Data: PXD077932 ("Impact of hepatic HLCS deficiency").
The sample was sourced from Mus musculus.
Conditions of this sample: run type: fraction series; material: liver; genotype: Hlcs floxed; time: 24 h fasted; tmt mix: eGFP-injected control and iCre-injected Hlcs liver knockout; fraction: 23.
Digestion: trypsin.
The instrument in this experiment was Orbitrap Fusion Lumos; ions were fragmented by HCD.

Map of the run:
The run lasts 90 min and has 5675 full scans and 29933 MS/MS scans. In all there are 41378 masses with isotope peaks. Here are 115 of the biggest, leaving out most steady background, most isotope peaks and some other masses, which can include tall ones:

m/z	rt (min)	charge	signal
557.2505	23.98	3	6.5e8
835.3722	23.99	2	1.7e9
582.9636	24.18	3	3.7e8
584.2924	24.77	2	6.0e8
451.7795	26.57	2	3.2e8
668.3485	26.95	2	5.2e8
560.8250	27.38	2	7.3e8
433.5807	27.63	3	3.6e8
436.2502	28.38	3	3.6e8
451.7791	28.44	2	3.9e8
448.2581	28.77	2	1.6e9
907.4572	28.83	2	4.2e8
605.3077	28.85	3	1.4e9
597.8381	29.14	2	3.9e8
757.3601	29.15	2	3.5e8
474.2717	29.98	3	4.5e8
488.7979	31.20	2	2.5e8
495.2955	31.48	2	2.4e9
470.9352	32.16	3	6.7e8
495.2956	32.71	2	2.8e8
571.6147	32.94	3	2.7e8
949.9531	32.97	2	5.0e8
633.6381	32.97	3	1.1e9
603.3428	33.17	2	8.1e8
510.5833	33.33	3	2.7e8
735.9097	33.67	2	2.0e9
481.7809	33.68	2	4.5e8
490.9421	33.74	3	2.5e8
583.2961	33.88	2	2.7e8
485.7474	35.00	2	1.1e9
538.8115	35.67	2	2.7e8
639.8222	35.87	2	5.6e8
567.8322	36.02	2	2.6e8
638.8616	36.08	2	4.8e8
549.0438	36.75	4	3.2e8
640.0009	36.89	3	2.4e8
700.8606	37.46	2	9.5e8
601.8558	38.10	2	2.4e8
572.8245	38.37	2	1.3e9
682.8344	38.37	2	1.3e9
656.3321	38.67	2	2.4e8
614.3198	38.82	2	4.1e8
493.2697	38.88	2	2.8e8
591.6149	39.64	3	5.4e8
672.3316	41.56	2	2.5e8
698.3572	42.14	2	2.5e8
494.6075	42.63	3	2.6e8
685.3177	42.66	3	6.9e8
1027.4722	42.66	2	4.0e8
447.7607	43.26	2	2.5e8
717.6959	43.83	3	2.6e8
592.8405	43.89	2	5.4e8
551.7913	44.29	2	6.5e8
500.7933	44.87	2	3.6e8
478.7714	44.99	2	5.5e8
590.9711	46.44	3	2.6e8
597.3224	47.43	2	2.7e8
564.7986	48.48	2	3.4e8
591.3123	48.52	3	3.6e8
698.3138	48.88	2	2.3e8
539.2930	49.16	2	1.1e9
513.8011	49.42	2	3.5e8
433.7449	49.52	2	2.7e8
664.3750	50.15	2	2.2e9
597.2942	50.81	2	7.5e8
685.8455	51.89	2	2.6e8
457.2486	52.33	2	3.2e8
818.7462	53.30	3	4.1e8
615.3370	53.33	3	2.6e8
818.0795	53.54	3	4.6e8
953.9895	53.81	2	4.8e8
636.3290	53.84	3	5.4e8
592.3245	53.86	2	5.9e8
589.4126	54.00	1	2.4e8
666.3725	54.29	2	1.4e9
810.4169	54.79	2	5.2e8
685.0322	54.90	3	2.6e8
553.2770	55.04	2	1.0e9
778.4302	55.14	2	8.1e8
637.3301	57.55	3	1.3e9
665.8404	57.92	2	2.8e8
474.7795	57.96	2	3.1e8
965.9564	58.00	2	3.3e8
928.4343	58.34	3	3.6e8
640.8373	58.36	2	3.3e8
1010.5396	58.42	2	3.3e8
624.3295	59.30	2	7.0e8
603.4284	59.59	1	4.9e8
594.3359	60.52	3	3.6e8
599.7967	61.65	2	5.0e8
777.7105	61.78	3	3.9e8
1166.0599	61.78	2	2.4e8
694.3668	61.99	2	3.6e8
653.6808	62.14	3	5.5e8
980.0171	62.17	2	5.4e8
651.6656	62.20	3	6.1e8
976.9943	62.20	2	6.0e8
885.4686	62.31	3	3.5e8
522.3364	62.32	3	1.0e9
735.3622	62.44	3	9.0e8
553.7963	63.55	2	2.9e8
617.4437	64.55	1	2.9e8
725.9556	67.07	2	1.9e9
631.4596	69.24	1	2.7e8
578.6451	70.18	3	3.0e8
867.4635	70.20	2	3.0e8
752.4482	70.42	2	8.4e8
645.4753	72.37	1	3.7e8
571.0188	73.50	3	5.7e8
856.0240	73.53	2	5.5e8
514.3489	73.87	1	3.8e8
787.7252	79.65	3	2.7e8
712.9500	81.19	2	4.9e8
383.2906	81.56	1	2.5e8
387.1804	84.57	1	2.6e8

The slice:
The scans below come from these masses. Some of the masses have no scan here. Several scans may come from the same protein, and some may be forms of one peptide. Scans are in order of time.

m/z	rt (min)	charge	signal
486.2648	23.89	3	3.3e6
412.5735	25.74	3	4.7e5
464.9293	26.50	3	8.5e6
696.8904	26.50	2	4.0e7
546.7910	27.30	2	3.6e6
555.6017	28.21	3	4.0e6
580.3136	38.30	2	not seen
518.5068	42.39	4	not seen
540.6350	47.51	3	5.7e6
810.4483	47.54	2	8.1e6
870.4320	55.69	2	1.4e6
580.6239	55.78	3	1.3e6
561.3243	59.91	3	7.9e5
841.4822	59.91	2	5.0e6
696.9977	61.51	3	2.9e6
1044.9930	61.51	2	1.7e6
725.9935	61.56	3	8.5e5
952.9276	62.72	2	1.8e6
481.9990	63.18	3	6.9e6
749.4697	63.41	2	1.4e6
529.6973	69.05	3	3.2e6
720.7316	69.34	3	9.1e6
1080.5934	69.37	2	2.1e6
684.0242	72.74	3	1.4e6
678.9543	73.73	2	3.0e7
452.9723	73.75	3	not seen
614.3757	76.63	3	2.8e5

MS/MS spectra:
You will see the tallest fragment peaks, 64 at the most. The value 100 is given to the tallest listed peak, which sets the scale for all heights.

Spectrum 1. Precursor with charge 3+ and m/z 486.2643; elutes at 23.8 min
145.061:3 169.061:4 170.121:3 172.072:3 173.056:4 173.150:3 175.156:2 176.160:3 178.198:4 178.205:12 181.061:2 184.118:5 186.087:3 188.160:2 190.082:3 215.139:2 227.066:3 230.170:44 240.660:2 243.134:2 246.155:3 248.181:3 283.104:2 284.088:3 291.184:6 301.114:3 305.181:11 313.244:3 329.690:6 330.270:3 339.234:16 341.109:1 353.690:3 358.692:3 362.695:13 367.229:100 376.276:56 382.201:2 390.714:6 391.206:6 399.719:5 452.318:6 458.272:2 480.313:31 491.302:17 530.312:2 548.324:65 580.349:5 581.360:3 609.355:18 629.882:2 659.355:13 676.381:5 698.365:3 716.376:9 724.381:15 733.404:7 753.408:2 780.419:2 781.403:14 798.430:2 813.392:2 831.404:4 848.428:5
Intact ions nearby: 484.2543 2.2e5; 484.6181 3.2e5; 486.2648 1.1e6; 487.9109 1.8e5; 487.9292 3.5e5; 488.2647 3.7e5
Assigned peaks: 376.276 = y1; 491.302 = y2; 246.155 = y2++; 548.324 = y3; 676.381 = y4; 733.404 = y5; 848.428 = y6; 367.229 = b1; 184.118 = b1++; 480.313 = b2; 240.660 = b2++; 609.355 = b3; 305.181 = b3++; 724.381 = b4; 362.695 = b4++; 781.403 = b5; 391.206 = b5++; 530.312 = y3-H2O; 659.355 = y4-NH3; 329.690 = y4-H2O++; 716.376 = y5-NH3; 358.692 = y5-NH3++; 831.404 = y6-NH3; 353.690 = b4-H2O++; 382.201 = b5-H2O++; 339.234 = a1; 452.318 = a2; 581.360 = a3; 753.408 = a5; 145.061 = int(N[Deamidated]G-CO); 173.056 = int(N[Deamidated]G); 186.087 = int(GQ); 215.139 = int(IE-CO); 243.134 = int(IE); 301.114 = int(N[Deamidated]GQ); 230.170 = intact tag
Proposed sequence: [TMT6plex]-HIEN[Deamidated]GQGDK[TMT6plex], 0.99

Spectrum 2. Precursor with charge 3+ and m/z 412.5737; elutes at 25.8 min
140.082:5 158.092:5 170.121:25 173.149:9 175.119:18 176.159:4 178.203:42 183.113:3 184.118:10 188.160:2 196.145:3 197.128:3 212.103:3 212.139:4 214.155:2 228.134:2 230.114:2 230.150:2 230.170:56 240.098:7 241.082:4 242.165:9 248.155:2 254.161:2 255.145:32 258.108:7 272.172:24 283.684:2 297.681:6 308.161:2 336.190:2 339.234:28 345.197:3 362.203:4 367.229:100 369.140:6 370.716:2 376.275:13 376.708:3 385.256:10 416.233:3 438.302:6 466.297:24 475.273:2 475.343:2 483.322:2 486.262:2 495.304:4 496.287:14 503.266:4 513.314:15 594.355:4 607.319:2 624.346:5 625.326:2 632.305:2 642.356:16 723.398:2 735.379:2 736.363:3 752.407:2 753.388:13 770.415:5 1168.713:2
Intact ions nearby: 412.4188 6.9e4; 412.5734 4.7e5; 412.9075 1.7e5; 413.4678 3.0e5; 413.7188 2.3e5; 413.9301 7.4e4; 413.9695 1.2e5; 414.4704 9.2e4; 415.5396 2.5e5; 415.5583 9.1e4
Assigned peaks: 175.119 = y1; 272.172 = y2; 385.256 = y3; 513.314 = y4; 642.356 = y5; 770.415 = y6; 367.229 = b1; 184.118 = b1++; 466.297 = b2; 594.355 = b3; 297.681 = b3++; 723.398 = b4; 362.203 = b4++; 158.092 = y1-NH3; 254.161 = y2-H2O; 255.145 = y2-NH3; 495.304 = y4-H2O; 496.287 = y4-NH3; 624.346 = y5-H2O; 625.326 = y5-NH3; 752.407 = y6-H2O; 753.388 = y6-NH3; 376.708 = y6-H2O++; 339.234 = a1; 438.302 = a2; 228.134 = int(VQ); 230.114 = int(QE-CO); 240.098 = int(QE-H2O); 258.108 = int(QE); 230.170 = intact tag
Proposed sequence: [TMT6plex]-HVQEQLPR, 0.99

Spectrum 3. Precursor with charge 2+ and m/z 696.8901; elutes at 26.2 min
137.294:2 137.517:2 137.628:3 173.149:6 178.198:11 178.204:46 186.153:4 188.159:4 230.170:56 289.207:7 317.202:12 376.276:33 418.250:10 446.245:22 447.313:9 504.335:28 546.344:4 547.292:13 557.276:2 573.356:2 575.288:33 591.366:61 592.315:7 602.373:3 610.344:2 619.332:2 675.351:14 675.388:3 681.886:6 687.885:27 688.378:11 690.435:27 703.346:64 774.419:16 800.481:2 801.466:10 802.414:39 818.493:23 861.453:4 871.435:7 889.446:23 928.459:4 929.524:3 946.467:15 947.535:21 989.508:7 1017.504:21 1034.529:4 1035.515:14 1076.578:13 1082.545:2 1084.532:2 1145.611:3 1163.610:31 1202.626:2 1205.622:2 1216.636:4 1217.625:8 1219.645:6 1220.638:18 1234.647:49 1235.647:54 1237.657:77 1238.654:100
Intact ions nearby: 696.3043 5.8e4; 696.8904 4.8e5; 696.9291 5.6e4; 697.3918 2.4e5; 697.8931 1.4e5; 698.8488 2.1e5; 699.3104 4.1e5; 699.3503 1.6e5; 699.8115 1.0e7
Assigned peaks: 376.276 = y1; 447.313 = y2; 504.335 = y3; 591.366 = y4; 690.435 = y5; 818.493 = y6; 947.535 = y7; 1076.578 = y8; 317.202 = b1; 446.245 = b2; 575.288 = b3; 703.346 = b4; 802.414 = b5; 889.446 = b6; 946.467 = b7; 1017.504 = b8; 573.356 = y4-H2O; 800.481 = y6-H2O; 801.466 = y6-NH3; 929.524 = y7-H2O; 557.276 = b3-H2O; 871.435 = b6-H2O; 928.459 = b7-H2O; 289.207 = a1; 418.250 = a2; 547.292 = a3; 675.351 = a4; 774.419 = a5; 861.453 = a6; 989.508 = a8; 687.885 = precursor-H2O++; 688.378 = precursor-NH3++; 230.170 = intact tag
Proposed sequence: [TMT6plex]-SEEQVSGAK[TMT6plex], 0.99

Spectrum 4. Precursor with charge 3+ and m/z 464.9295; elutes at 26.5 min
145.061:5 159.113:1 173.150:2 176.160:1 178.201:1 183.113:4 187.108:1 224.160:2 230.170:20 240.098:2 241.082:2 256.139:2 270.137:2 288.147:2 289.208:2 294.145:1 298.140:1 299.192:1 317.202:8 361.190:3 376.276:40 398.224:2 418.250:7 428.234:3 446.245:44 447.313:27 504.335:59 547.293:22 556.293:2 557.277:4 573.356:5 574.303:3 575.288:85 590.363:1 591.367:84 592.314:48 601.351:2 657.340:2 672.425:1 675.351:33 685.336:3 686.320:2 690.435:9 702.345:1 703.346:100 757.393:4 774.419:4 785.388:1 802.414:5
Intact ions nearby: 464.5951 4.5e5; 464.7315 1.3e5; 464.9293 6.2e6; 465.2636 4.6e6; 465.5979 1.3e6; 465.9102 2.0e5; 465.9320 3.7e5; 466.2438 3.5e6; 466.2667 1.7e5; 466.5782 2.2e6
Same neutral mass as scan 3, at another charge and at about the same time. Recurring here: that scan's b3, b4, b5, y1, y2, y3, y4 and y5.
Assigned peaks: 376.276 = y1; 447.313 = y2; 224.160 = y2++; 504.335 = y3; 591.367 = y4; 690.435 = y5; 317.202 = b1; 446.245 = b2; 575.288 = b3; 703.346 = b4; 802.414 = b5; 573.356 = y4-H2O; 672.425 = y5-H2O; 428.234 = b2-H2O; 557.277 = b3-H2O; 685.336 = b4-H2O; 686.320 = b4-NH3; 785.388 = b5-NH3; 289.208 = a1; 418.250 = a2; 547.293 = a3; 675.351 = a4; 774.419 = a5; 145.061 = int(SG); 159.113 = int(VS-CO); 187.108 = int(VS); 230.170 = intact tag
Proposed sequence: [TMT6plex]-SEEQVSGAK[TMT6plex], 0.99

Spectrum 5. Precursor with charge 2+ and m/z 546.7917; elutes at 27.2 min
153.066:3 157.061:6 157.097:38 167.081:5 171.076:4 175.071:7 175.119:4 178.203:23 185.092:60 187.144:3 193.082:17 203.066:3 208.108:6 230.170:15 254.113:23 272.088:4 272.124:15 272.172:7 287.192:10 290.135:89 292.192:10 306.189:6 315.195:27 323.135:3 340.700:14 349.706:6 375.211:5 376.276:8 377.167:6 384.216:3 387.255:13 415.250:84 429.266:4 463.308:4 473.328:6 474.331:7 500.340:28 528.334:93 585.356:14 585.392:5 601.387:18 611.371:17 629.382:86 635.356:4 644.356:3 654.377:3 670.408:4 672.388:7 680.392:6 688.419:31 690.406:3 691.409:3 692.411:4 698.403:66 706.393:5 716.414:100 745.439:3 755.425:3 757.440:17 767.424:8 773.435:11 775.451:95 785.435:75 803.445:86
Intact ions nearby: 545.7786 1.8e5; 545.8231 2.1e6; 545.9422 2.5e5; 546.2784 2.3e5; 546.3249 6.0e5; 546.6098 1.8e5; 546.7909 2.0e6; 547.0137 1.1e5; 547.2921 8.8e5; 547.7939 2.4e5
Assigned peaks: 193.082 = y2; 290.135 = y3; 377.167 = y4; 287.192 = b1; 415.250 = b2; 528.334 = b3; 629.382 = b4; 716.414 = b5; 803.445 = b6; 175.071 = y2-H2O; 272.124 = y3-H2O; 611.371 = b4-H2O; 698.403 = b5-H2O; 785.435 = b6-H2O; 387.255 = a2; 500.340 = a3; 601.387 = a4; 688.419 = a5; 775.451 = a6; 157.097 = int(SP-CO); 167.081 = int(SP-H2O); 185.092 = int(SP); 230.170 = intact tag
Proposed sequence: [TMT6plex]-GQLTSSPSS, 0.99

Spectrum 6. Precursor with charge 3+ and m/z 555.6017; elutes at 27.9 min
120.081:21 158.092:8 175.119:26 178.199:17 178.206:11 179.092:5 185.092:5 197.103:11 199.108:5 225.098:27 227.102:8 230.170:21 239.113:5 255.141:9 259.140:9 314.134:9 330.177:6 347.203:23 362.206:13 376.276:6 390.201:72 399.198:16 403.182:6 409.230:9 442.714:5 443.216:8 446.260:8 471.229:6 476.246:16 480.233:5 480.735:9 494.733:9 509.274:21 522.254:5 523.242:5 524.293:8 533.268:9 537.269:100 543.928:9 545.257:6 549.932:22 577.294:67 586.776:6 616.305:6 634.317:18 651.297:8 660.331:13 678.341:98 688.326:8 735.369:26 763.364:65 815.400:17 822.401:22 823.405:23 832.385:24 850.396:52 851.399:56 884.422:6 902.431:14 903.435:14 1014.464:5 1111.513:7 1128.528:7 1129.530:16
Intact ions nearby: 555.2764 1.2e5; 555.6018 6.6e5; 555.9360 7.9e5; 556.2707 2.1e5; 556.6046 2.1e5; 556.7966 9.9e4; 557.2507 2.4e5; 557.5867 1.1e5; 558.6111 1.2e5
Assigned peaks: 175.119 = y1; 347.203 = y3; 476.246 = y4; 577.294 = y5; 678.341 = y6; 815.400 = y7; 902.431 = y8; 1128.528 = y10; 390.201 = b1; 537.269 = b2; 634.317 = b3; 763.364 = b4; 850.396 = b5; 158.092 = y1-NH3; 259.140 = y2-NH3; 330.177 = y3-NH3; 660.331 = y6-H2O; 399.198 = y7-H2O++; 884.422 = y8-H2O; 442.714 = y8-H2O++; 832.385 = b5-H2O; 362.206 = a1; 509.274 = a2; 735.369 = a4; 822.401 = a5; 197.103 = int(SH-CO); 199.108 = int(PE-CO); 225.098 = int(SH); 227.102 = int(PE); 239.113 = int(HT); 314.134 = int(PES); 403.182 = int(TTEA); 120.081 = Imm-F; 230.170 = intact tag; 823.405 = a5 isotope; 851.399 = b5 isotope; 903.435 = y8 isotope
Proposed sequence: [TMT6plex]-C[Carbamidomethyl]FPESHTTEATR, 0.99

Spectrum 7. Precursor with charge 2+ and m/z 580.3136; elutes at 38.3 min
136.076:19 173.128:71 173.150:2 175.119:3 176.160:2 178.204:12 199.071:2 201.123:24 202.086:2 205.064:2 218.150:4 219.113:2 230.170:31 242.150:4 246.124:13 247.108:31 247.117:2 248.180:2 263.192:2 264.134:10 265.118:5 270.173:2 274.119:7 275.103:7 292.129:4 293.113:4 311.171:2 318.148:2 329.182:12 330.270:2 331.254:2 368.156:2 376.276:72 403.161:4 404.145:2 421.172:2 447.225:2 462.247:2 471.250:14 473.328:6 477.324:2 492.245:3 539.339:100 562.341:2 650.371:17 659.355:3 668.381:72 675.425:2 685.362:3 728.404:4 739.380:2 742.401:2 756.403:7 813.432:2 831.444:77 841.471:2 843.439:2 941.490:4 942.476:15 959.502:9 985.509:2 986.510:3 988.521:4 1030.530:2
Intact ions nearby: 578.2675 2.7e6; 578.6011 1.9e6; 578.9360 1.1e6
Assigned peaks: 376.276 = y1; 539.339 = y2; 668.381 = y3; 831.444 = y4; 959.502 = y5; 201.123 = b2; 329.182 = b3; 492.245 = b4; 650.371 = y3-H2O; 813.432 = y4-H2O; 941.490 = y5-H2O; 942.476 = y5-NH3; 471.250 = y5-H2O++; 311.171 = b3-H2O; 173.128 = a2; 242.150 = int(LQ); 264.134 = int(QY-CO); 265.118 = int(YE-CO); 275.103 = int(YE-H2O); 292.129 = int(QY); 293.113 = int(YE); 403.161 = int(QYE-H2O); 421.172 = int(QYE); 136.076 = Imm-Y; 230.170 = intact tag
Proposed sequence: SLQYEYK[TMT6plex], 0.98

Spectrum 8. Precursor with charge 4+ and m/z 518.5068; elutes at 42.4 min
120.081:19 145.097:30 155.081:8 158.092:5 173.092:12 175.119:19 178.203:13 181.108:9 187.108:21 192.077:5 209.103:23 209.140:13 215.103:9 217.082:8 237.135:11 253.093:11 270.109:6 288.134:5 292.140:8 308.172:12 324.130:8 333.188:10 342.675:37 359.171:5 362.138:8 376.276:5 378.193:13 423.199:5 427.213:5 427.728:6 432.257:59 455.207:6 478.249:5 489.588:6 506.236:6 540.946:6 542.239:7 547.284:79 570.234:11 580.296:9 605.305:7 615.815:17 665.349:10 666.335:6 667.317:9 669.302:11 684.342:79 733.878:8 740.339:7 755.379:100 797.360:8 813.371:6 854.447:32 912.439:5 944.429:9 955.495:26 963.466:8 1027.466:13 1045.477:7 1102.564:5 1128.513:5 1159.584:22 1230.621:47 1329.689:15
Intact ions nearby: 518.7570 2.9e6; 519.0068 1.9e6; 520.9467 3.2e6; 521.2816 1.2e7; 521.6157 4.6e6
Assigned peaks: 175.119 = y1; 333.188 = y3; 432.257 = y4; 547.284 = y5; 684.342 = y6; 342.675 = y6++; 755.379 = y7; 378.193 = y7++; 854.447 = y8; 427.728 = y8++; 955.495 = y9; 478.249 = y9++; 1102.564 = y10; 1159.584 = y11; 580.296 = y11++; 1230.621 = y12; 615.815 = y12++; 1329.689 = y13; 665.349 = y13++; 733.878 = y14++; 489.588 = y14+++; 173.092 = b2; 158.092 = y1-NH3; 666.335 = y6-H2O; 155.081 = b2-H2O; 270.109 = b3-H2O; 145.097 = a2; 181.108 = int(AH-CO); 187.108 = int(VS); 209.103 = int(AH); 209.140 = int(HV-CO); 215.103 = int(DV); 217.082 = int(TD); 237.135 = int(HV); 253.093 = int(HD); 308.172 = int(AHV); 324.130 = int(AHD); 362.138 = int(DVM[Oxidation]); 423.199 = int(VAHD); 455.207 = int(VM[Oxidation]AH); 120.081 = Imm-F
Proposed sequence: ATDVM[Oxidation]AHVAGFTVAHDVSAR, 0.99

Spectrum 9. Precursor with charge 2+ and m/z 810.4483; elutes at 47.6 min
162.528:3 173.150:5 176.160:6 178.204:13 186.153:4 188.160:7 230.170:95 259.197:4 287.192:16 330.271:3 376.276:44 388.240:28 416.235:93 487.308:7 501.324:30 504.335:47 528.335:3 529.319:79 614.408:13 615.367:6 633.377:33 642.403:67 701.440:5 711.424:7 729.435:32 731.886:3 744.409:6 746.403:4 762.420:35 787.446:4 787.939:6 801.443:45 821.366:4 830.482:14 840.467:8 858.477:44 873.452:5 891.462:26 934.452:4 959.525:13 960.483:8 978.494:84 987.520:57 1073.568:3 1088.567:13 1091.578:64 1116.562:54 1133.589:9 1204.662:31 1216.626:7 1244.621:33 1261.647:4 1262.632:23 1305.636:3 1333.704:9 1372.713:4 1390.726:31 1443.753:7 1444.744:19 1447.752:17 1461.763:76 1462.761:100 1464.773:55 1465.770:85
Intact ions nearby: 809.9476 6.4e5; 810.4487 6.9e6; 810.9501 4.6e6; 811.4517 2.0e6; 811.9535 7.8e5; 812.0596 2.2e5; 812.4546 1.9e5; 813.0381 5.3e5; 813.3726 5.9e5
Assigned peaks: 376.276 = y1; 504.335 = y2; 633.377 = y3; 762.420 = y4; 891.462 = y5; 978.494 = y6; 1091.578 = y7; 1204.662 = y8; 1333.704 = y9; 287.192 = b1; 416.235 = b2; 529.319 = b3; 642.403 = b4; 729.435 = b5; 858.477 = b6; 987.520 = b7; 1116.562 = b8; 1244.621 = b9; 487.308 = y2-NH3; 615.367 = y3-H2O; 744.409 = y4-H2O; 873.452 = y5-H2O; 960.483 = y6-H2O; 1073.568 = y7-H2O; 711.424 = b5-H2O; 840.467 = b6-H2O; 259.197 = a1; 388.240 = a2; 501.324 = a3; 614.408 = a4; 701.440 = a5; 830.482 = a6; 959.525 = a7; 1088.567 = a8; 1216.626 = a9; 801.443 = precursor-H2O++; 230.170 = intact tag
Proposed sequence: [TMT6plex]-GEILSEEEQK[TMT6plex], 0.99

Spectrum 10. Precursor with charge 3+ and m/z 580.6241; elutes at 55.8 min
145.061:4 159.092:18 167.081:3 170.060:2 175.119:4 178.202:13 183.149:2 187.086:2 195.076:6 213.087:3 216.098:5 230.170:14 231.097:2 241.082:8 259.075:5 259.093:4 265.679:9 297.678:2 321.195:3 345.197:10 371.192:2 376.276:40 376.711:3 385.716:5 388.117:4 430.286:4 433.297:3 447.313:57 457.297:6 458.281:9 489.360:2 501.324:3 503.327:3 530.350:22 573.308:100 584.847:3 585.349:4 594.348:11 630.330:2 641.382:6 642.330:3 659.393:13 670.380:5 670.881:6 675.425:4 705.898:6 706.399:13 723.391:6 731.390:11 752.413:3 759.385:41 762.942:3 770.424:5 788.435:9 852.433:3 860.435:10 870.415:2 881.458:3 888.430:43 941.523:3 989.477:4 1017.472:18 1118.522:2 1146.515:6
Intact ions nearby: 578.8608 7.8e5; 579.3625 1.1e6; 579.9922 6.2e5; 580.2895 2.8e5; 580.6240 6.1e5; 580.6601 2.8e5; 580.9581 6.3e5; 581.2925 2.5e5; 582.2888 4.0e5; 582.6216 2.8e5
Assigned peaks: 376.276 = y1; 447.313 = y2; 594.348 = y3; 297.678 = y3++; 723.391 = y4; 852.433 = y5; 345.197 = b1; 458.281 = b2; 573.308 = b3; 759.385 = b4; 888.430 = b5; 1017.472 = b6; 1146.515 = b7; 530.350 = y3-CH4SO; 265.679 = y3-CH4SO++; 659.393 = y4-CH4SO; 788.435 = y5-CH4SO; 870.415 = b5-H2O; 430.286 = a2; 731.390 = a4; 860.435 = a5; 989.477 = a6; 1118.522 = a7; 231.097 = int(EE-CO); 241.082 = int(EE-H2O); 259.093 = int(EE); 159.092 = Imm-W; 230.170 = intact tag
Proposed sequence: [TMT6plex]-DLDWEEEM[Oxidation]AK[TMT6plex], 0.99

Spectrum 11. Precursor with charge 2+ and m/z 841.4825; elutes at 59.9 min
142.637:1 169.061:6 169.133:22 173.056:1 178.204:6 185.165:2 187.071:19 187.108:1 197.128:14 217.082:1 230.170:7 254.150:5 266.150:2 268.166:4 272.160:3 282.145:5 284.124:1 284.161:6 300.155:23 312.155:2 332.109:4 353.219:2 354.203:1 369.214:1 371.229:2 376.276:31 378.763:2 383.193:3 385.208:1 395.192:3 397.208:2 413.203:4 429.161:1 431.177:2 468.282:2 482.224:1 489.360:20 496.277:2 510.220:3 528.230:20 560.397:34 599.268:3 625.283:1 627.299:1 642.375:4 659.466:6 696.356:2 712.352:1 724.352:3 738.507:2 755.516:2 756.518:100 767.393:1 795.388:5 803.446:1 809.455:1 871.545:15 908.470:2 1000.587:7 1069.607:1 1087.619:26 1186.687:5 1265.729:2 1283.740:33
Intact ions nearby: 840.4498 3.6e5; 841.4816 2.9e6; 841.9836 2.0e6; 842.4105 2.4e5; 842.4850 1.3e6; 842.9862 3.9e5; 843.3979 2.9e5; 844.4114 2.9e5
Assigned peaks: 376.276 = y1; 489.360 = y2; 560.397 = y3; 659.466 = y4; 756.518 = y5; 871.545 = y6; 1000.587 = y7; 1087.619 = y8; 1186.687 = y9; 1283.740 = y10; 642.375 = y10++; 187.071 = b2; 300.155 = b3; 496.277 = b5; 1069.607 = y8-H2O; 1265.729 = y10-H2O; 169.061 = b2-H2O; 282.145 = b3-H2O; 272.160 = a3; 468.282 = a5; 169.133 = int(VP-CO); 187.108 = int(VS); 197.128 = int(VP); 217.082 = int(SE); 266.150 = int(PVS-H2O); 268.166 = int(PVA); 284.161 = int(PVS); 312.155 = int(DPV); 332.109 = int(SED); 383.193 = int(DPVA); 413.203 = int(PVSE); 429.161 = int(SEDP); 431.177 = int(VSED); 528.230 = int(PVSED); 625.283 = int(PVSEDP); 230.170 = intact tag
Proposed sequence: EGLVPVSEDPVAIK[TMT6plex], 0.99

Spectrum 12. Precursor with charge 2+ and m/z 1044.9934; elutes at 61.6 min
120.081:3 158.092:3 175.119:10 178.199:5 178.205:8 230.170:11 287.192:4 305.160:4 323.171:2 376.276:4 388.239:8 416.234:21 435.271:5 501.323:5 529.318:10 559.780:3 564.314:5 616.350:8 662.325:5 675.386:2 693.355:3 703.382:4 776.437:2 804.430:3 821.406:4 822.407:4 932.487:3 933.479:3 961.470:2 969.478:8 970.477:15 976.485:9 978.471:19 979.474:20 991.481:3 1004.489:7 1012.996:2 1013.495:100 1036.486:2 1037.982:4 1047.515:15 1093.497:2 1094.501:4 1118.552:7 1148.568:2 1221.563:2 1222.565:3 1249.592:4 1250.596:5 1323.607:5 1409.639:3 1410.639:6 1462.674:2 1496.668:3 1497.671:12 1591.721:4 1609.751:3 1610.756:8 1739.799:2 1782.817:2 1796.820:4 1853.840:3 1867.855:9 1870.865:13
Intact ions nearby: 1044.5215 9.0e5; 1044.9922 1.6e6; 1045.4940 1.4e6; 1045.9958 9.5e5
Assigned peaks: 175.119 = y1; 435.271 = y3; 564.314 = y4; 693.355 = y5; 287.192 = b1; 416.234 = b2; 529.318 = b3; 616.350 = b4; 703.382 = b5; 804.430 = b6; 932.487 = b7; 1047.515 = b8; 1118.552 = b9; 1249.592 = b10; 158.092 = y1-NH3; 305.160 = y2-NH3; 978.471 = y8-CH4SO; 1093.497 = y9-CH4SO; 1221.563 = y10-CH4SO; 1409.639 = y12-CH4SO; 1496.668 = y13-CH4SO; 1609.751 = y14-CH4SO; 388.239 = a2; 501.323 = a3; 675.386 = a5; 776.437 = a6; 1012.996 = precursor-CH4SO++; 1036.486 = precursor-NH3++; 120.081 = Imm-F; 230.170 = intact tag; 979.474 = y8-CH4SO isotope; 1222.565 = y10-CH4SO isotope; 1250.596 = b10 isotope
Proposed sequence: [TMT6plex]-GEISSTQDAMM[Oxidation]EEIFR, 0.90; or [TMT6plex]-GEISSTQDAM[Oxidation]MEEIFR, 0.05

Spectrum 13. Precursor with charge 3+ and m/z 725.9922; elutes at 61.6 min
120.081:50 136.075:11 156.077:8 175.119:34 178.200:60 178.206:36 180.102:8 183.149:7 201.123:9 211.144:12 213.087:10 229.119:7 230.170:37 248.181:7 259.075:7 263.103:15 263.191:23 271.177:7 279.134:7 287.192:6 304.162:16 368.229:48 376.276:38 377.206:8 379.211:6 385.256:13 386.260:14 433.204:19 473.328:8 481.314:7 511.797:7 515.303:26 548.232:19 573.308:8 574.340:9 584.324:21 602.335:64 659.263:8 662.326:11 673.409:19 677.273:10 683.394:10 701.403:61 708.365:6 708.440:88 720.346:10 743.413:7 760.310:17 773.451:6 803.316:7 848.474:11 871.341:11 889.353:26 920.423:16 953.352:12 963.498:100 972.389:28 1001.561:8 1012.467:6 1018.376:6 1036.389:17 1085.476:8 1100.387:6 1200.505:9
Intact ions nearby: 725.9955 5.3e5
Assigned peaks: 175.119 = y1; 304.162 = y2; 433.204 = y3; 548.232 = y4; 677.273 = y5; 953.352 = y7; 1100.387 = y8; 287.192 = b1; 386.260 = b2; 515.303 = b3; 602.335 = b4; 701.403 = b5; 848.474 = b6; 963.498 = b7; 659.263 = y5-H2O; 760.310 = y6-CH4SO; 889.353 = y7-CH4SO; 1036.389 = y8-CH4SO; 584.324 = b4-H2O; 683.394 = b5-H2O; 574.340 = a4; 673.409 = a5; 120.081 = Imm-F; 230.170 = intact tag
Proposed sequence: [TMT6plex]-GVESVFDIM[Oxidation]EM[Oxidation]EDEER, 0.99

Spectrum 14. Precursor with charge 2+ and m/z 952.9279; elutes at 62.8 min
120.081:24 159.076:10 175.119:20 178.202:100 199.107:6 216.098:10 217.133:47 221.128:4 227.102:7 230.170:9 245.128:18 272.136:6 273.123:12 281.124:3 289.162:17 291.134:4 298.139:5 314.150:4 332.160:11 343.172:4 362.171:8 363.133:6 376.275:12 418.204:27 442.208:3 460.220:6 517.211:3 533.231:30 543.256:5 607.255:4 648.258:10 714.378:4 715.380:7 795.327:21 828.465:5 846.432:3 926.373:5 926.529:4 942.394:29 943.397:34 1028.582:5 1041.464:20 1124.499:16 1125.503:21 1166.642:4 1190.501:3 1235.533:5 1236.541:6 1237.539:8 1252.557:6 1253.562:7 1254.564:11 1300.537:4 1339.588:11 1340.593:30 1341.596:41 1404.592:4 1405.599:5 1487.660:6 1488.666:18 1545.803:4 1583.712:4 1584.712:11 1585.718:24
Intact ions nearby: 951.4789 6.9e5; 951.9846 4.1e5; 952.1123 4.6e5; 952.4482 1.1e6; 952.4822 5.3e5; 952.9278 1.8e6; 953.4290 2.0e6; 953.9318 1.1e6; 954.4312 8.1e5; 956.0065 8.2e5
Assigned peaks: 175.119 = y1; 289.162 = y2; 418.204 = y3; 533.231 = y4; 648.258 = y5; 795.327 = y6; 942.394 = y7; 1041.464 = y8; 159.076 = b2; 1487.660 = b13; 272.136 = y2-NH3; 1124.499 = y9-CH4SO; 1252.557 = y10-CH4SO; 1339.588 = y11-CH4SO; 1583.712 = y13-CH4SO; 314.150 = int(PFS-H2O); 332.160 = int(PFS); 363.133 = int(SQM[Oxidation]); 460.220 = int(PFSQ); 607.255 = int(PFSQM[Oxidation]); 120.081 = Imm-F; 943.397 = y7 isotope; 1125.503 = y9-CH4SO isotope; 1253.562 = y10-CH4SO isotope
Proposed sequence: TGVPFSQM[Oxidation]VFFDDENR, 0.98

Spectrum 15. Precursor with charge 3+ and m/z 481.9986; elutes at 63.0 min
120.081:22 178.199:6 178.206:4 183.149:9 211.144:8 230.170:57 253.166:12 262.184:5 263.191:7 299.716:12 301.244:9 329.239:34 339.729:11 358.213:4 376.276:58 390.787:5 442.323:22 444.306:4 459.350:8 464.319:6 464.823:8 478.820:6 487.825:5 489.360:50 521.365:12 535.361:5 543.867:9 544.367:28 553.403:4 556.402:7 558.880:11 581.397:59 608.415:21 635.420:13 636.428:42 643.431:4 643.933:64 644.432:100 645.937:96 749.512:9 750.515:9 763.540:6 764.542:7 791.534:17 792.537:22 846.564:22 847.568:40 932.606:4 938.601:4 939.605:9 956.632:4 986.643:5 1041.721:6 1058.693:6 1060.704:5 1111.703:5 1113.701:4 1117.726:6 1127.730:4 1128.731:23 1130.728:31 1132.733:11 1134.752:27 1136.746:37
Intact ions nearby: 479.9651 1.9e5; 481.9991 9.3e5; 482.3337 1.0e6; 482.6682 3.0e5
Assigned peaks: 376.276 = y1; 489.360 = y2; 636.428 = y3; 749.512 = y4; 846.564 = y5; 329.239 = b1; 442.323 = b2; 299.716 = b3++; 581.397 = b3-NH3; 339.729 = b4-NH3++; 791.534 = b5-NH3; 938.601 = b6-NH3; 301.244 = a1; 358.213 = int(PLF); 120.081 = Imm-F; 230.170 = intact tag
Proposed sequence: [TMT6plex]-VIRPLFLK[TMT6plex], 0.99

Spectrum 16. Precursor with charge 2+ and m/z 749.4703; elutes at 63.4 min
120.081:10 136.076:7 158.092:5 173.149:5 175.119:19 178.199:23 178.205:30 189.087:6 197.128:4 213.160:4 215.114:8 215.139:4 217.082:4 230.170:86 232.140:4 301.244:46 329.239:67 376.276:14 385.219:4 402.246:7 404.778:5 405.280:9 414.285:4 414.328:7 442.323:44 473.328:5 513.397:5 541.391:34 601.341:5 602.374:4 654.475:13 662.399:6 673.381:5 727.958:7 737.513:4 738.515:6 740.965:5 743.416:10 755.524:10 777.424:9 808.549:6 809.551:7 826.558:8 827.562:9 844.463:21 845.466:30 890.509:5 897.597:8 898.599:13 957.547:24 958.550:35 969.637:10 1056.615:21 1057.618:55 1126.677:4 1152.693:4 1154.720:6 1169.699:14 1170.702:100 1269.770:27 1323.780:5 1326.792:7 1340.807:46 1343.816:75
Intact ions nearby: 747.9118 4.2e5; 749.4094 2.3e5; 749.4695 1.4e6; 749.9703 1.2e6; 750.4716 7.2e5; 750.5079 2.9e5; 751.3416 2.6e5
Assigned peaks: 175.119 = y1; 232.140 = y2; 402.246 = y4; 601.341 = y6; 743.416 = y8; 844.463 = y9; 957.547 = y10; 1056.615 = y11; 1169.699 = y12; 329.239 = b1; 442.323 = b2; 541.391 = b3; 654.475 = b4; 755.524 = b5; 826.558 = b6; 897.597 = b7; 158.092 = y1-NH3; 215.114 = y2-NH3; 385.219 = y4-NH3; 737.513 = b5-H2O; 808.549 = b6-H2O; 301.244 = a1; 414.328 = a2; 513.397 = a3; 230.170 = intact tag
Proposed sequence: [TMT6plex]-VIVLTAAAQGIGR, 0.99

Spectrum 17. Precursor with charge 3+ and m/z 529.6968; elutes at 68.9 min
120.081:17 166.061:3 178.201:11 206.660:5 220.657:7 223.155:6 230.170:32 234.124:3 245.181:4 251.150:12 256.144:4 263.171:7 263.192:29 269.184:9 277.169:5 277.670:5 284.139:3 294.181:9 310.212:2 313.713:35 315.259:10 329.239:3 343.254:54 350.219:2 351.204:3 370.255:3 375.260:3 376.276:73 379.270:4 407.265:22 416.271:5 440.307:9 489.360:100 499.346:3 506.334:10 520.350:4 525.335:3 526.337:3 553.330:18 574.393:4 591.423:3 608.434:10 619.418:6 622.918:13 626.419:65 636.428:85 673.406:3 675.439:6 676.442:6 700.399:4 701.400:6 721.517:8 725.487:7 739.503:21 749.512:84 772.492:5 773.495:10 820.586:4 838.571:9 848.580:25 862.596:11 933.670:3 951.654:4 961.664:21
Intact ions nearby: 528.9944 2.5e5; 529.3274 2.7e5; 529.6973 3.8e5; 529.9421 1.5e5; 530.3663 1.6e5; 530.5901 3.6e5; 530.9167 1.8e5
Assigned peaks: 376.276 = y1; 489.360 = y2; 245.181 = y2++; 626.419 = y3; 313.713 = y3++; 739.503 = y4; 370.255 = y4++; 838.571 = y5; 951.654 = y6; 574.393 = y8++; 622.918 = y9++; 343.254 = b1; 440.307 = b2; 636.428 = b4; 749.512 = b5; 848.580 = b6; 961.664 = b7; 315.259 = a1; 608.434 = a4; 721.517 = a5; 820.586 = a6; 933.670 = a7; 223.155 = int(LH-CO); 251.150 = int(LH); 294.181 = int(PPV); 310.212 = int(PVL); 350.219 = int(VLH); 407.265 = int(PPVL); 506.334 = int(PPVLV); 619.418 = int(PPVLVL); 230.170 = intact tag
Proposed sequence: [TMT6plex]-LPPVLVLHLK[TMT6plex], 0.98

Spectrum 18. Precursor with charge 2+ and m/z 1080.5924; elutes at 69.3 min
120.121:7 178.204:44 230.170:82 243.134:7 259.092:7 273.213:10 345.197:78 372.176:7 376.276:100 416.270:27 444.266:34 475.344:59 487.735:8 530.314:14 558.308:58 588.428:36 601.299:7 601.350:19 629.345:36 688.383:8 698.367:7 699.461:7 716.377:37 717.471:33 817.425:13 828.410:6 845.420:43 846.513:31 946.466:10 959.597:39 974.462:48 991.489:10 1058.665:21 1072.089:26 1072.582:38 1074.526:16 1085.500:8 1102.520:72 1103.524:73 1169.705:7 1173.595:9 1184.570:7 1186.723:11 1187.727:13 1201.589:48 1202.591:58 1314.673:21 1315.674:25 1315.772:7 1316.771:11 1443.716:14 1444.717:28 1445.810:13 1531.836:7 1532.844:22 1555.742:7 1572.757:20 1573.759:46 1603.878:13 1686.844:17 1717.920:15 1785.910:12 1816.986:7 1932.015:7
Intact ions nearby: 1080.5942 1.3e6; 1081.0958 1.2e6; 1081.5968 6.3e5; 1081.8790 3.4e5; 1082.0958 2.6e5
Assigned peaks: 376.276 = y1; 475.344 = y2; 588.428 = y3; 717.471 = y4; 846.513 = y5; 959.597 = y6; 1058.665 = y7; 1186.723 = y8; 1315.772 = y9; 1531.836 = y11; 345.197 = b1; 444.266 = b2; 558.308 = b3; 629.345 = b4; 716.377 = b5; 845.420 = b6; 974.462 = b7; 1102.520 = b8; 1201.589 = b9; 1314.673 = b10; 1443.716 = b11; 1572.757 = b12; 699.461 = y4-H2O; 1169.705 = y8-NH3; 698.367 = b5-H2O; 1085.500 = b8-NH3; 1184.570 = b9-NH3; 1555.742 = b12-NH3; 416.270 = a2; 530.314 = a3; 601.350 = a4; 688.383 = a5; 817.425 = a6; 946.466 = a7; 1074.526 = a8; 1173.595 = a9; 1072.089 = precursor-NH3++; 243.134 = int(LE); 259.092 = int(EE); 372.176 = int(LEE); 230.170 = intact tag; 1072.582 = precursor-NH3++ isotope; 1103.524 = b8 isotope; 1187.727 = y8 isotope; 1202.591 = b9 isotope; 1315.674 = b10 isotope; 1316.771 = y9 isotope
Proposed sequence: [TMT6plex]-DVNASEEQVLEEIVK[TMT6plex], 0.99

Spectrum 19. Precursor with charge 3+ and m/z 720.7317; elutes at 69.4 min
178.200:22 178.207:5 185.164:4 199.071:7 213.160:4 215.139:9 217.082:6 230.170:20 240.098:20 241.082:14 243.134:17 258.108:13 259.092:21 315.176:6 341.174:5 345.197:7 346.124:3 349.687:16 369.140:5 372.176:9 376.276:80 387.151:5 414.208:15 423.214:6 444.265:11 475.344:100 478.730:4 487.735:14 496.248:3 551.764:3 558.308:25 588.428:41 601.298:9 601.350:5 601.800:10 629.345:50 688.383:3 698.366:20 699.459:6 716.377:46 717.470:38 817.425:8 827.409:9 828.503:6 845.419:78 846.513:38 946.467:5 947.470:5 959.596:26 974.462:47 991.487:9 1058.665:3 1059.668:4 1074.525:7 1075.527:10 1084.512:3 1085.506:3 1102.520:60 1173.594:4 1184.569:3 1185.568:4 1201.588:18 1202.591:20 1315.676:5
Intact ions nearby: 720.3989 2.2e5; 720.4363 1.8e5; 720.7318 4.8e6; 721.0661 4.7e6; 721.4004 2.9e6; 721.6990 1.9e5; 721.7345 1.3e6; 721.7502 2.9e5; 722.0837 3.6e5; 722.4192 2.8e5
The same neutral mass as scan 18, in a different charge state and at about the same time. Shared peaks include that scan's b9, y1, y2, y3, y4, y5, y6 and y7.
Assigned peaks: 376.276 = y1; 475.344 = y2; 588.428 = y3; 717.470 = y4; 846.513 = y5; 959.596 = y6; 1058.665 = y7; 345.197 = b1; 444.265 = b2; 558.308 = b3; 629.345 = b4; 716.377 = b5; 845.419 = b6; 974.462 = b7; 1102.520 = b8; 1201.588 = b9; 699.459 = y4-H2O; 828.503 = y5-H2O; 698.366 = b5-H2O; 827.409 = b6-H2O; 1084.512 = b8-H2O; 1184.569 = b9-NH3; 601.350 = a4; 688.383 = a5; 817.425 = a6; 946.467 = a7; 1074.525 = a8; 1173.594 = a9; 185.164 = int(VL-CO); 199.071 = int(SE-H2O); 213.160 = int(VL); 215.139 = int(LE-CO); 217.082 = int(SE); 240.098 = int(EQ-H2O); 241.082 = int(EE-H2O); 243.134 = int(LE); 258.108 = int(EQ); 259.092 = int(EE); 346.124 = int(SEE); 369.140 = int(EEQ-H2O); 372.176 = int(LEE); 387.151 = int(EEQ); 230.170 = intact tag; 947.470 = a7 isotope; 1059.668 = y7 isotope; 1075.527 = a8 isotope; 1085.506 = b8-H2O isotope; 1185.568 = b9-NH3 isotope; 1202.591 = b9 isotope
Proposed sequence: [TMT6plex]-DVNASEEQVLEEIVK[TMT6plex], 0.99

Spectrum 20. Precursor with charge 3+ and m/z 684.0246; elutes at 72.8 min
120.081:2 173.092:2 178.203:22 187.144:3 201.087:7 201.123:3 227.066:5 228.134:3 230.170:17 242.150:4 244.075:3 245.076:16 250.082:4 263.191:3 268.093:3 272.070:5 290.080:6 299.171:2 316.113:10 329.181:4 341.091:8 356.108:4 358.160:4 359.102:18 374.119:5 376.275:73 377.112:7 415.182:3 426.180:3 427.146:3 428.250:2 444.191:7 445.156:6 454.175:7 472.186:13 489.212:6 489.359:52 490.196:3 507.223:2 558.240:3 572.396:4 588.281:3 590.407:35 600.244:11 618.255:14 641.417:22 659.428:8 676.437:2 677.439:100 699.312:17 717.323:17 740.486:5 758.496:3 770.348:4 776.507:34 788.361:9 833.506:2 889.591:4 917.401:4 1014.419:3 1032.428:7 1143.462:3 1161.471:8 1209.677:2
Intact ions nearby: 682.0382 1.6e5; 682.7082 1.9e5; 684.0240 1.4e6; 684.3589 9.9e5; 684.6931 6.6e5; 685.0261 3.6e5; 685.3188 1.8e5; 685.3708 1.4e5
Assigned peaks: 376.275 = y1; 489.359 = y2; 590.407 = y3; 677.439 = y4; 776.507 = y5; 889.591 = y6; 290.080 = b2; 377.112 = b3; 490.196 = b4; 618.255 = b5; 717.323 = b6; 788.361 = b7; 917.401 = b8; 1032.428 = b9; 1161.471 = b10; 572.396 = y3-H2O; 659.428 = y4-H2O; 758.496 = y5-H2O; 272.070 = b2-H2O; 359.102 = b3-H2O; 472.186 = b4-H2O; 600.244 = b5-H2O; 699.312 = b6-H2O; 770.348 = b7-H2O; 1014.419 = b9-H2O; 1143.462 = b10-H2O; 173.092 = int(AE-CO); 201.087 = int(AE); 201.123 = int(SL); 227.066 = int(ED-H2O); 228.134 = int(QV); 242.150 = int(LQ); 245.076 = int(ED); 299.171 = int(QVA); 316.113 = int(AED); 329.181 = int(SLQ); 356.108 = int(EDE-H2O); 358.160 = int(DEL); 374.119 = int(EDE); 415.182 = int(VAED); 428.250 = int(SLQV); 445.156 = int(AEDE); 489.212 = int(C[Carbamidomethyl]SLQ); 230.170 = intact tag
Proposed sequence: EC[Carbamidomethyl]SLQVAEDELVSTLK[TMT6plex], 0.99

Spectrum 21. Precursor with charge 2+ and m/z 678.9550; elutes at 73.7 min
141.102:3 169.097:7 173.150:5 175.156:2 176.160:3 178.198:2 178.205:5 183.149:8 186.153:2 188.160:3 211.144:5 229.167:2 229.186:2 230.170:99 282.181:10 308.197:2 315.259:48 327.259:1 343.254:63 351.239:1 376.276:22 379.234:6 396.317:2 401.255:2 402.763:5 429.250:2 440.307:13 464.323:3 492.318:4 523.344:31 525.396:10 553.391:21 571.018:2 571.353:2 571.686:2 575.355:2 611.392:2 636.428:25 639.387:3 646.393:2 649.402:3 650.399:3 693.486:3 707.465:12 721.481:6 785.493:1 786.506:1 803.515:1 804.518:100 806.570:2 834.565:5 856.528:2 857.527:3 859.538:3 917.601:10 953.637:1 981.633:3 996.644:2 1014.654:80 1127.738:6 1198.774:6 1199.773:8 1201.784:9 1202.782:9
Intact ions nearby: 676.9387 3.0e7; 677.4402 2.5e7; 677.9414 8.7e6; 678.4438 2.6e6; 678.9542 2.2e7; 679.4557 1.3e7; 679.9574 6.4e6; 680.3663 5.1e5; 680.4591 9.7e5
Assigned peaks: 376.276 = y1; 523.344 = y2; 636.428 = y3; 707.465 = y4; 804.518 = y5; 402.763 = y5++; 917.601 = y6; 1014.654 = y7; 343.254 = b1; 440.307 = b2; 553.391 = b3; 721.481 = b5; 834.565 = b6; 981.633 = b7; 315.259 = a1; 525.396 = a3; 693.486 = a5; 806.570 = a6; 953.637 = a7; 141.102 = int(PA-CO); 169.097 = int(PA); 183.149 = int(PL-CO); 211.144 = int(PL); 282.181 = int(LPA); 308.197 = int(PLP); 379.234 = int(PLPA); 429.250 = int(PALF); 492.318 = int(PLPAL); 639.387 = int(PLPALF); 230.170 = intact tag
Proposed sequence: [TMT6plex]-LPLPALFK[TMT6plex], 0.99

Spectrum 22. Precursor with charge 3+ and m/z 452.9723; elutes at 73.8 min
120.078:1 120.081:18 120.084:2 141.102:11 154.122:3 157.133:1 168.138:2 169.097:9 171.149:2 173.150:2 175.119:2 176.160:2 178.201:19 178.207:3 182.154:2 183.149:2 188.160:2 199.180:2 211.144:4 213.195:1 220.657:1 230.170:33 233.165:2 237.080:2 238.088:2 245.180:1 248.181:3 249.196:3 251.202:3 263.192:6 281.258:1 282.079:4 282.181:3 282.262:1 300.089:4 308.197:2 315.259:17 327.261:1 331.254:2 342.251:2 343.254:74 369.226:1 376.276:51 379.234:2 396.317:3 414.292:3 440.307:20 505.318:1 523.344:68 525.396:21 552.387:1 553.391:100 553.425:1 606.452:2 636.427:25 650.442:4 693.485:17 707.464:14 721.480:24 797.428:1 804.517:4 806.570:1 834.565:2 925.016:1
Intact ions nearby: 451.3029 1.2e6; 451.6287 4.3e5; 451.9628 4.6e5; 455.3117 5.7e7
The same neutral mass as scan 21, at another charge and at about the same time. The peaks in common include scan 21's b3, b5, b6, y1, y2, y3, y4 and y5.
Assigned peaks: 376.276 = y1; 523.344 = y2; 636.427 = y3; 707.464 = y4; 804.517 = y5; 343.254 = b1; 440.307 = b2; 553.391 = b3; 650.442 = b4; 721.480 = b5; 834.565 = b6; 315.259 = a1; 525.396 = a3; 693.485 = a5; 806.570 = a6; 141.102 = int(PA-CO); 169.097 = int(PA); 183.149 = int(PL-CO); 211.144 = int(PL); 282.181 = int(LPA); 308.197 = int(PLP); 379.234 = int(PLPA); 120.081 = Imm-F; 230.170 = intact tag
Proposed sequence: [TMT6plex]-LPLPALFK[TMT6plex], 0.99

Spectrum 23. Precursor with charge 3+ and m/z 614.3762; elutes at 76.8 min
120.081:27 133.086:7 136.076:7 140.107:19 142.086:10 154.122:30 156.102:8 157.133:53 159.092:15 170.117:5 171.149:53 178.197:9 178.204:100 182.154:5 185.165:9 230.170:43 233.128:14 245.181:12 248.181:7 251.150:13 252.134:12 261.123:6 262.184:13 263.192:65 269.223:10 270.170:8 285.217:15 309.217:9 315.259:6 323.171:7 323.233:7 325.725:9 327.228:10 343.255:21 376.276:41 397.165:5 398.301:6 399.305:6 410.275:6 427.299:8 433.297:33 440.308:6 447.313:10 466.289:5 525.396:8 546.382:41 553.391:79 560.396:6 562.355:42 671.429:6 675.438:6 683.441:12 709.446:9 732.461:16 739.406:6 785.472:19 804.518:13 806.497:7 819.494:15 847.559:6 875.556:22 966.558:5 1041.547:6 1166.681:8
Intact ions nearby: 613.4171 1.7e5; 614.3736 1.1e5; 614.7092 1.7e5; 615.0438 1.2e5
Assigned peaks: 376.276 = y1; 562.355 = y2; 675.438 = y3; 732.461 = y4; 819.494 = y5; 966.558 = y6; 343.255 = b1; 440.308 = b2; 553.391 = b3; 804.518 = b6; 875.556 = b7; 1166.681 = b10; 315.259 = a1; 525.396 = a3; 847.559 = a7; 252.134 = int(PPG); 323.171 = int(PPGA); 120.081 = Imm-F; 159.092 = Imm-W; 230.170 = intact tag
Proposed sequence: [TMT6plex]-LPLPPGAFSGLWK[TMT6plex], 0.99

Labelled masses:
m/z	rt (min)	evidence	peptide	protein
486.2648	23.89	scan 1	[TMT6plex]-HIEN[Deamidated]GQGDK[TMT6plex]	Acss3
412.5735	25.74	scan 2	[TMT6plex]-HVQEQLPR	Hacl1
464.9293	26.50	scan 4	[TMT6plex]-SEEQVSGAK[TMT6plex]	Hacl1
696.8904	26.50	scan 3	[TMT6plex]-SEEQVSGAK[TMT6plex]	Hacl1
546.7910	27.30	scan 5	[TMT6plex]-GQLTSSPSS	Chkb
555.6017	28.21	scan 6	[TMT6plex]-C[Carbamidomethyl]FPESHTTEATR	Blmh
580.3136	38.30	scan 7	SLQYEYK[TMT6plex]	Snrnp200
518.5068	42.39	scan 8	ATDVM[Oxidation]AHVAGFTVAHDVSAR	Fahd2a
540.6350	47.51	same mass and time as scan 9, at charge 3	[TMT6plex]-GEILSEEEQK[TMT6plex]	Chkb
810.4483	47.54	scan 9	[TMT6plex]-GEILSEEEQK[TMT6plex]	Chkb
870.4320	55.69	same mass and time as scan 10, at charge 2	[TMT6plex]-DLDWEEEM[Oxidation]AK[TMT6plex]	Acss3
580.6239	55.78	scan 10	[TMT6plex]-DLDWEEEM[Oxidation]AK[TMT6plex]	Acss3
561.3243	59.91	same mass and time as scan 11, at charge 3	EGLVPVSEDPVAIK[TMT6plex]	Usp10
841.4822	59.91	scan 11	EGLVPVSEDPVAIK[TMT6plex]	Usp10
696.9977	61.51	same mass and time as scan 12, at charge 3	[TMT6plex]-GEISSTQDAMM[Oxidation]EEIFR (site uncertain)	Blmh
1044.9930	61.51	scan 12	[TMT6plex]-GEISSTQDAMM[Oxidation]EEIFR (site uncertain)	Blmh
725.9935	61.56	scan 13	[TMT6plex]-GVESVFDIM[Oxidation]EM[Oxidation]EDEER	Snrnp200
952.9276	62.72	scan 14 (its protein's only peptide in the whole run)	TGVPFSQM[Oxidation]VFFDDENR	Mdp1 (rests on one peptide)
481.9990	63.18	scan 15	[TMT6plex]-VIRPLFLK[TMT6plex]	Reep6
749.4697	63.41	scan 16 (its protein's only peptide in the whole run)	[TMT6plex]-VIVLTAAAQGIGR	Bdh2 (rests on one peptide)
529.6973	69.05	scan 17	[TMT6plex]-LPPVLVLHLK[TMT6plex]	Usp10
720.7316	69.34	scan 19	[TMT6plex]-DVNASEEQVLEEIVK[TMT6plex]	Acss3
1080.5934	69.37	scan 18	[TMT6plex]-DVNASEEQVLEEIVK[TMT6plex]	Acss3
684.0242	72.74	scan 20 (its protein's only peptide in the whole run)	EC[Carbamidomethyl]SLQVAEDELVSTLK[TMT6plex]	Ubl4a (rests on one peptide)
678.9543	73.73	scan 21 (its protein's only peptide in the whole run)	[TMT6plex]-LPLPALFK[TMT6plex]	Serpinf2 (rests on one peptide)
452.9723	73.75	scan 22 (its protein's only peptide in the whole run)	[TMT6plex]-LPLPALFK[TMT6plex]	Serpinf2 (rests on one peptide)
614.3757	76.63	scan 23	[TMT6plex]-LPLPPGAFSGLWK[TMT6plex]	Acss3

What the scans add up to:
- Scans 1, 10, 18, 19 and 23: 4 peptides of Acyl-CoA synthetase short-chain family member 3, mitochondrial (Acss3, Q14DH7). These scans cover residues 115-123, 265-274, 501-513 and 602-616 of its 682 residues.
- Scans 2, 3 and 4: 2 peptides of 2-hydroxyacyl-CoA lyase 1 (Hacl1, Q9QXE0). These scans cover residues 13-21 and 386-393 of its 581 residues.
- Scans 5 and 9: 2 peptides of Choline/ethanolamine kinase (Chkb, O55229). These scans cover residues 323-332 and 386-394 of its 394 residues.
- Scans 6 and 12: 2 peptides of Bleomycin hydrolase (Blmh, Q8R016). These scans cover residues 164-175 and 203-218 of its 455 residues.
- Scans 7 and 13: 2 peptides of U5 small nuclear ribonucleoprotein 200 kDa helicase (Snrnp200, Q6P4T2). These scans cover residues 8-14 and 1978-1993 of its 2136 residues.
- Scans 11 and 17: 2 peptides of Ubiquitin carboxyl-terminal hydrolase 10 (Usp10, P52479). These scans cover residues 376-389 and 672-681 of its 792 residues.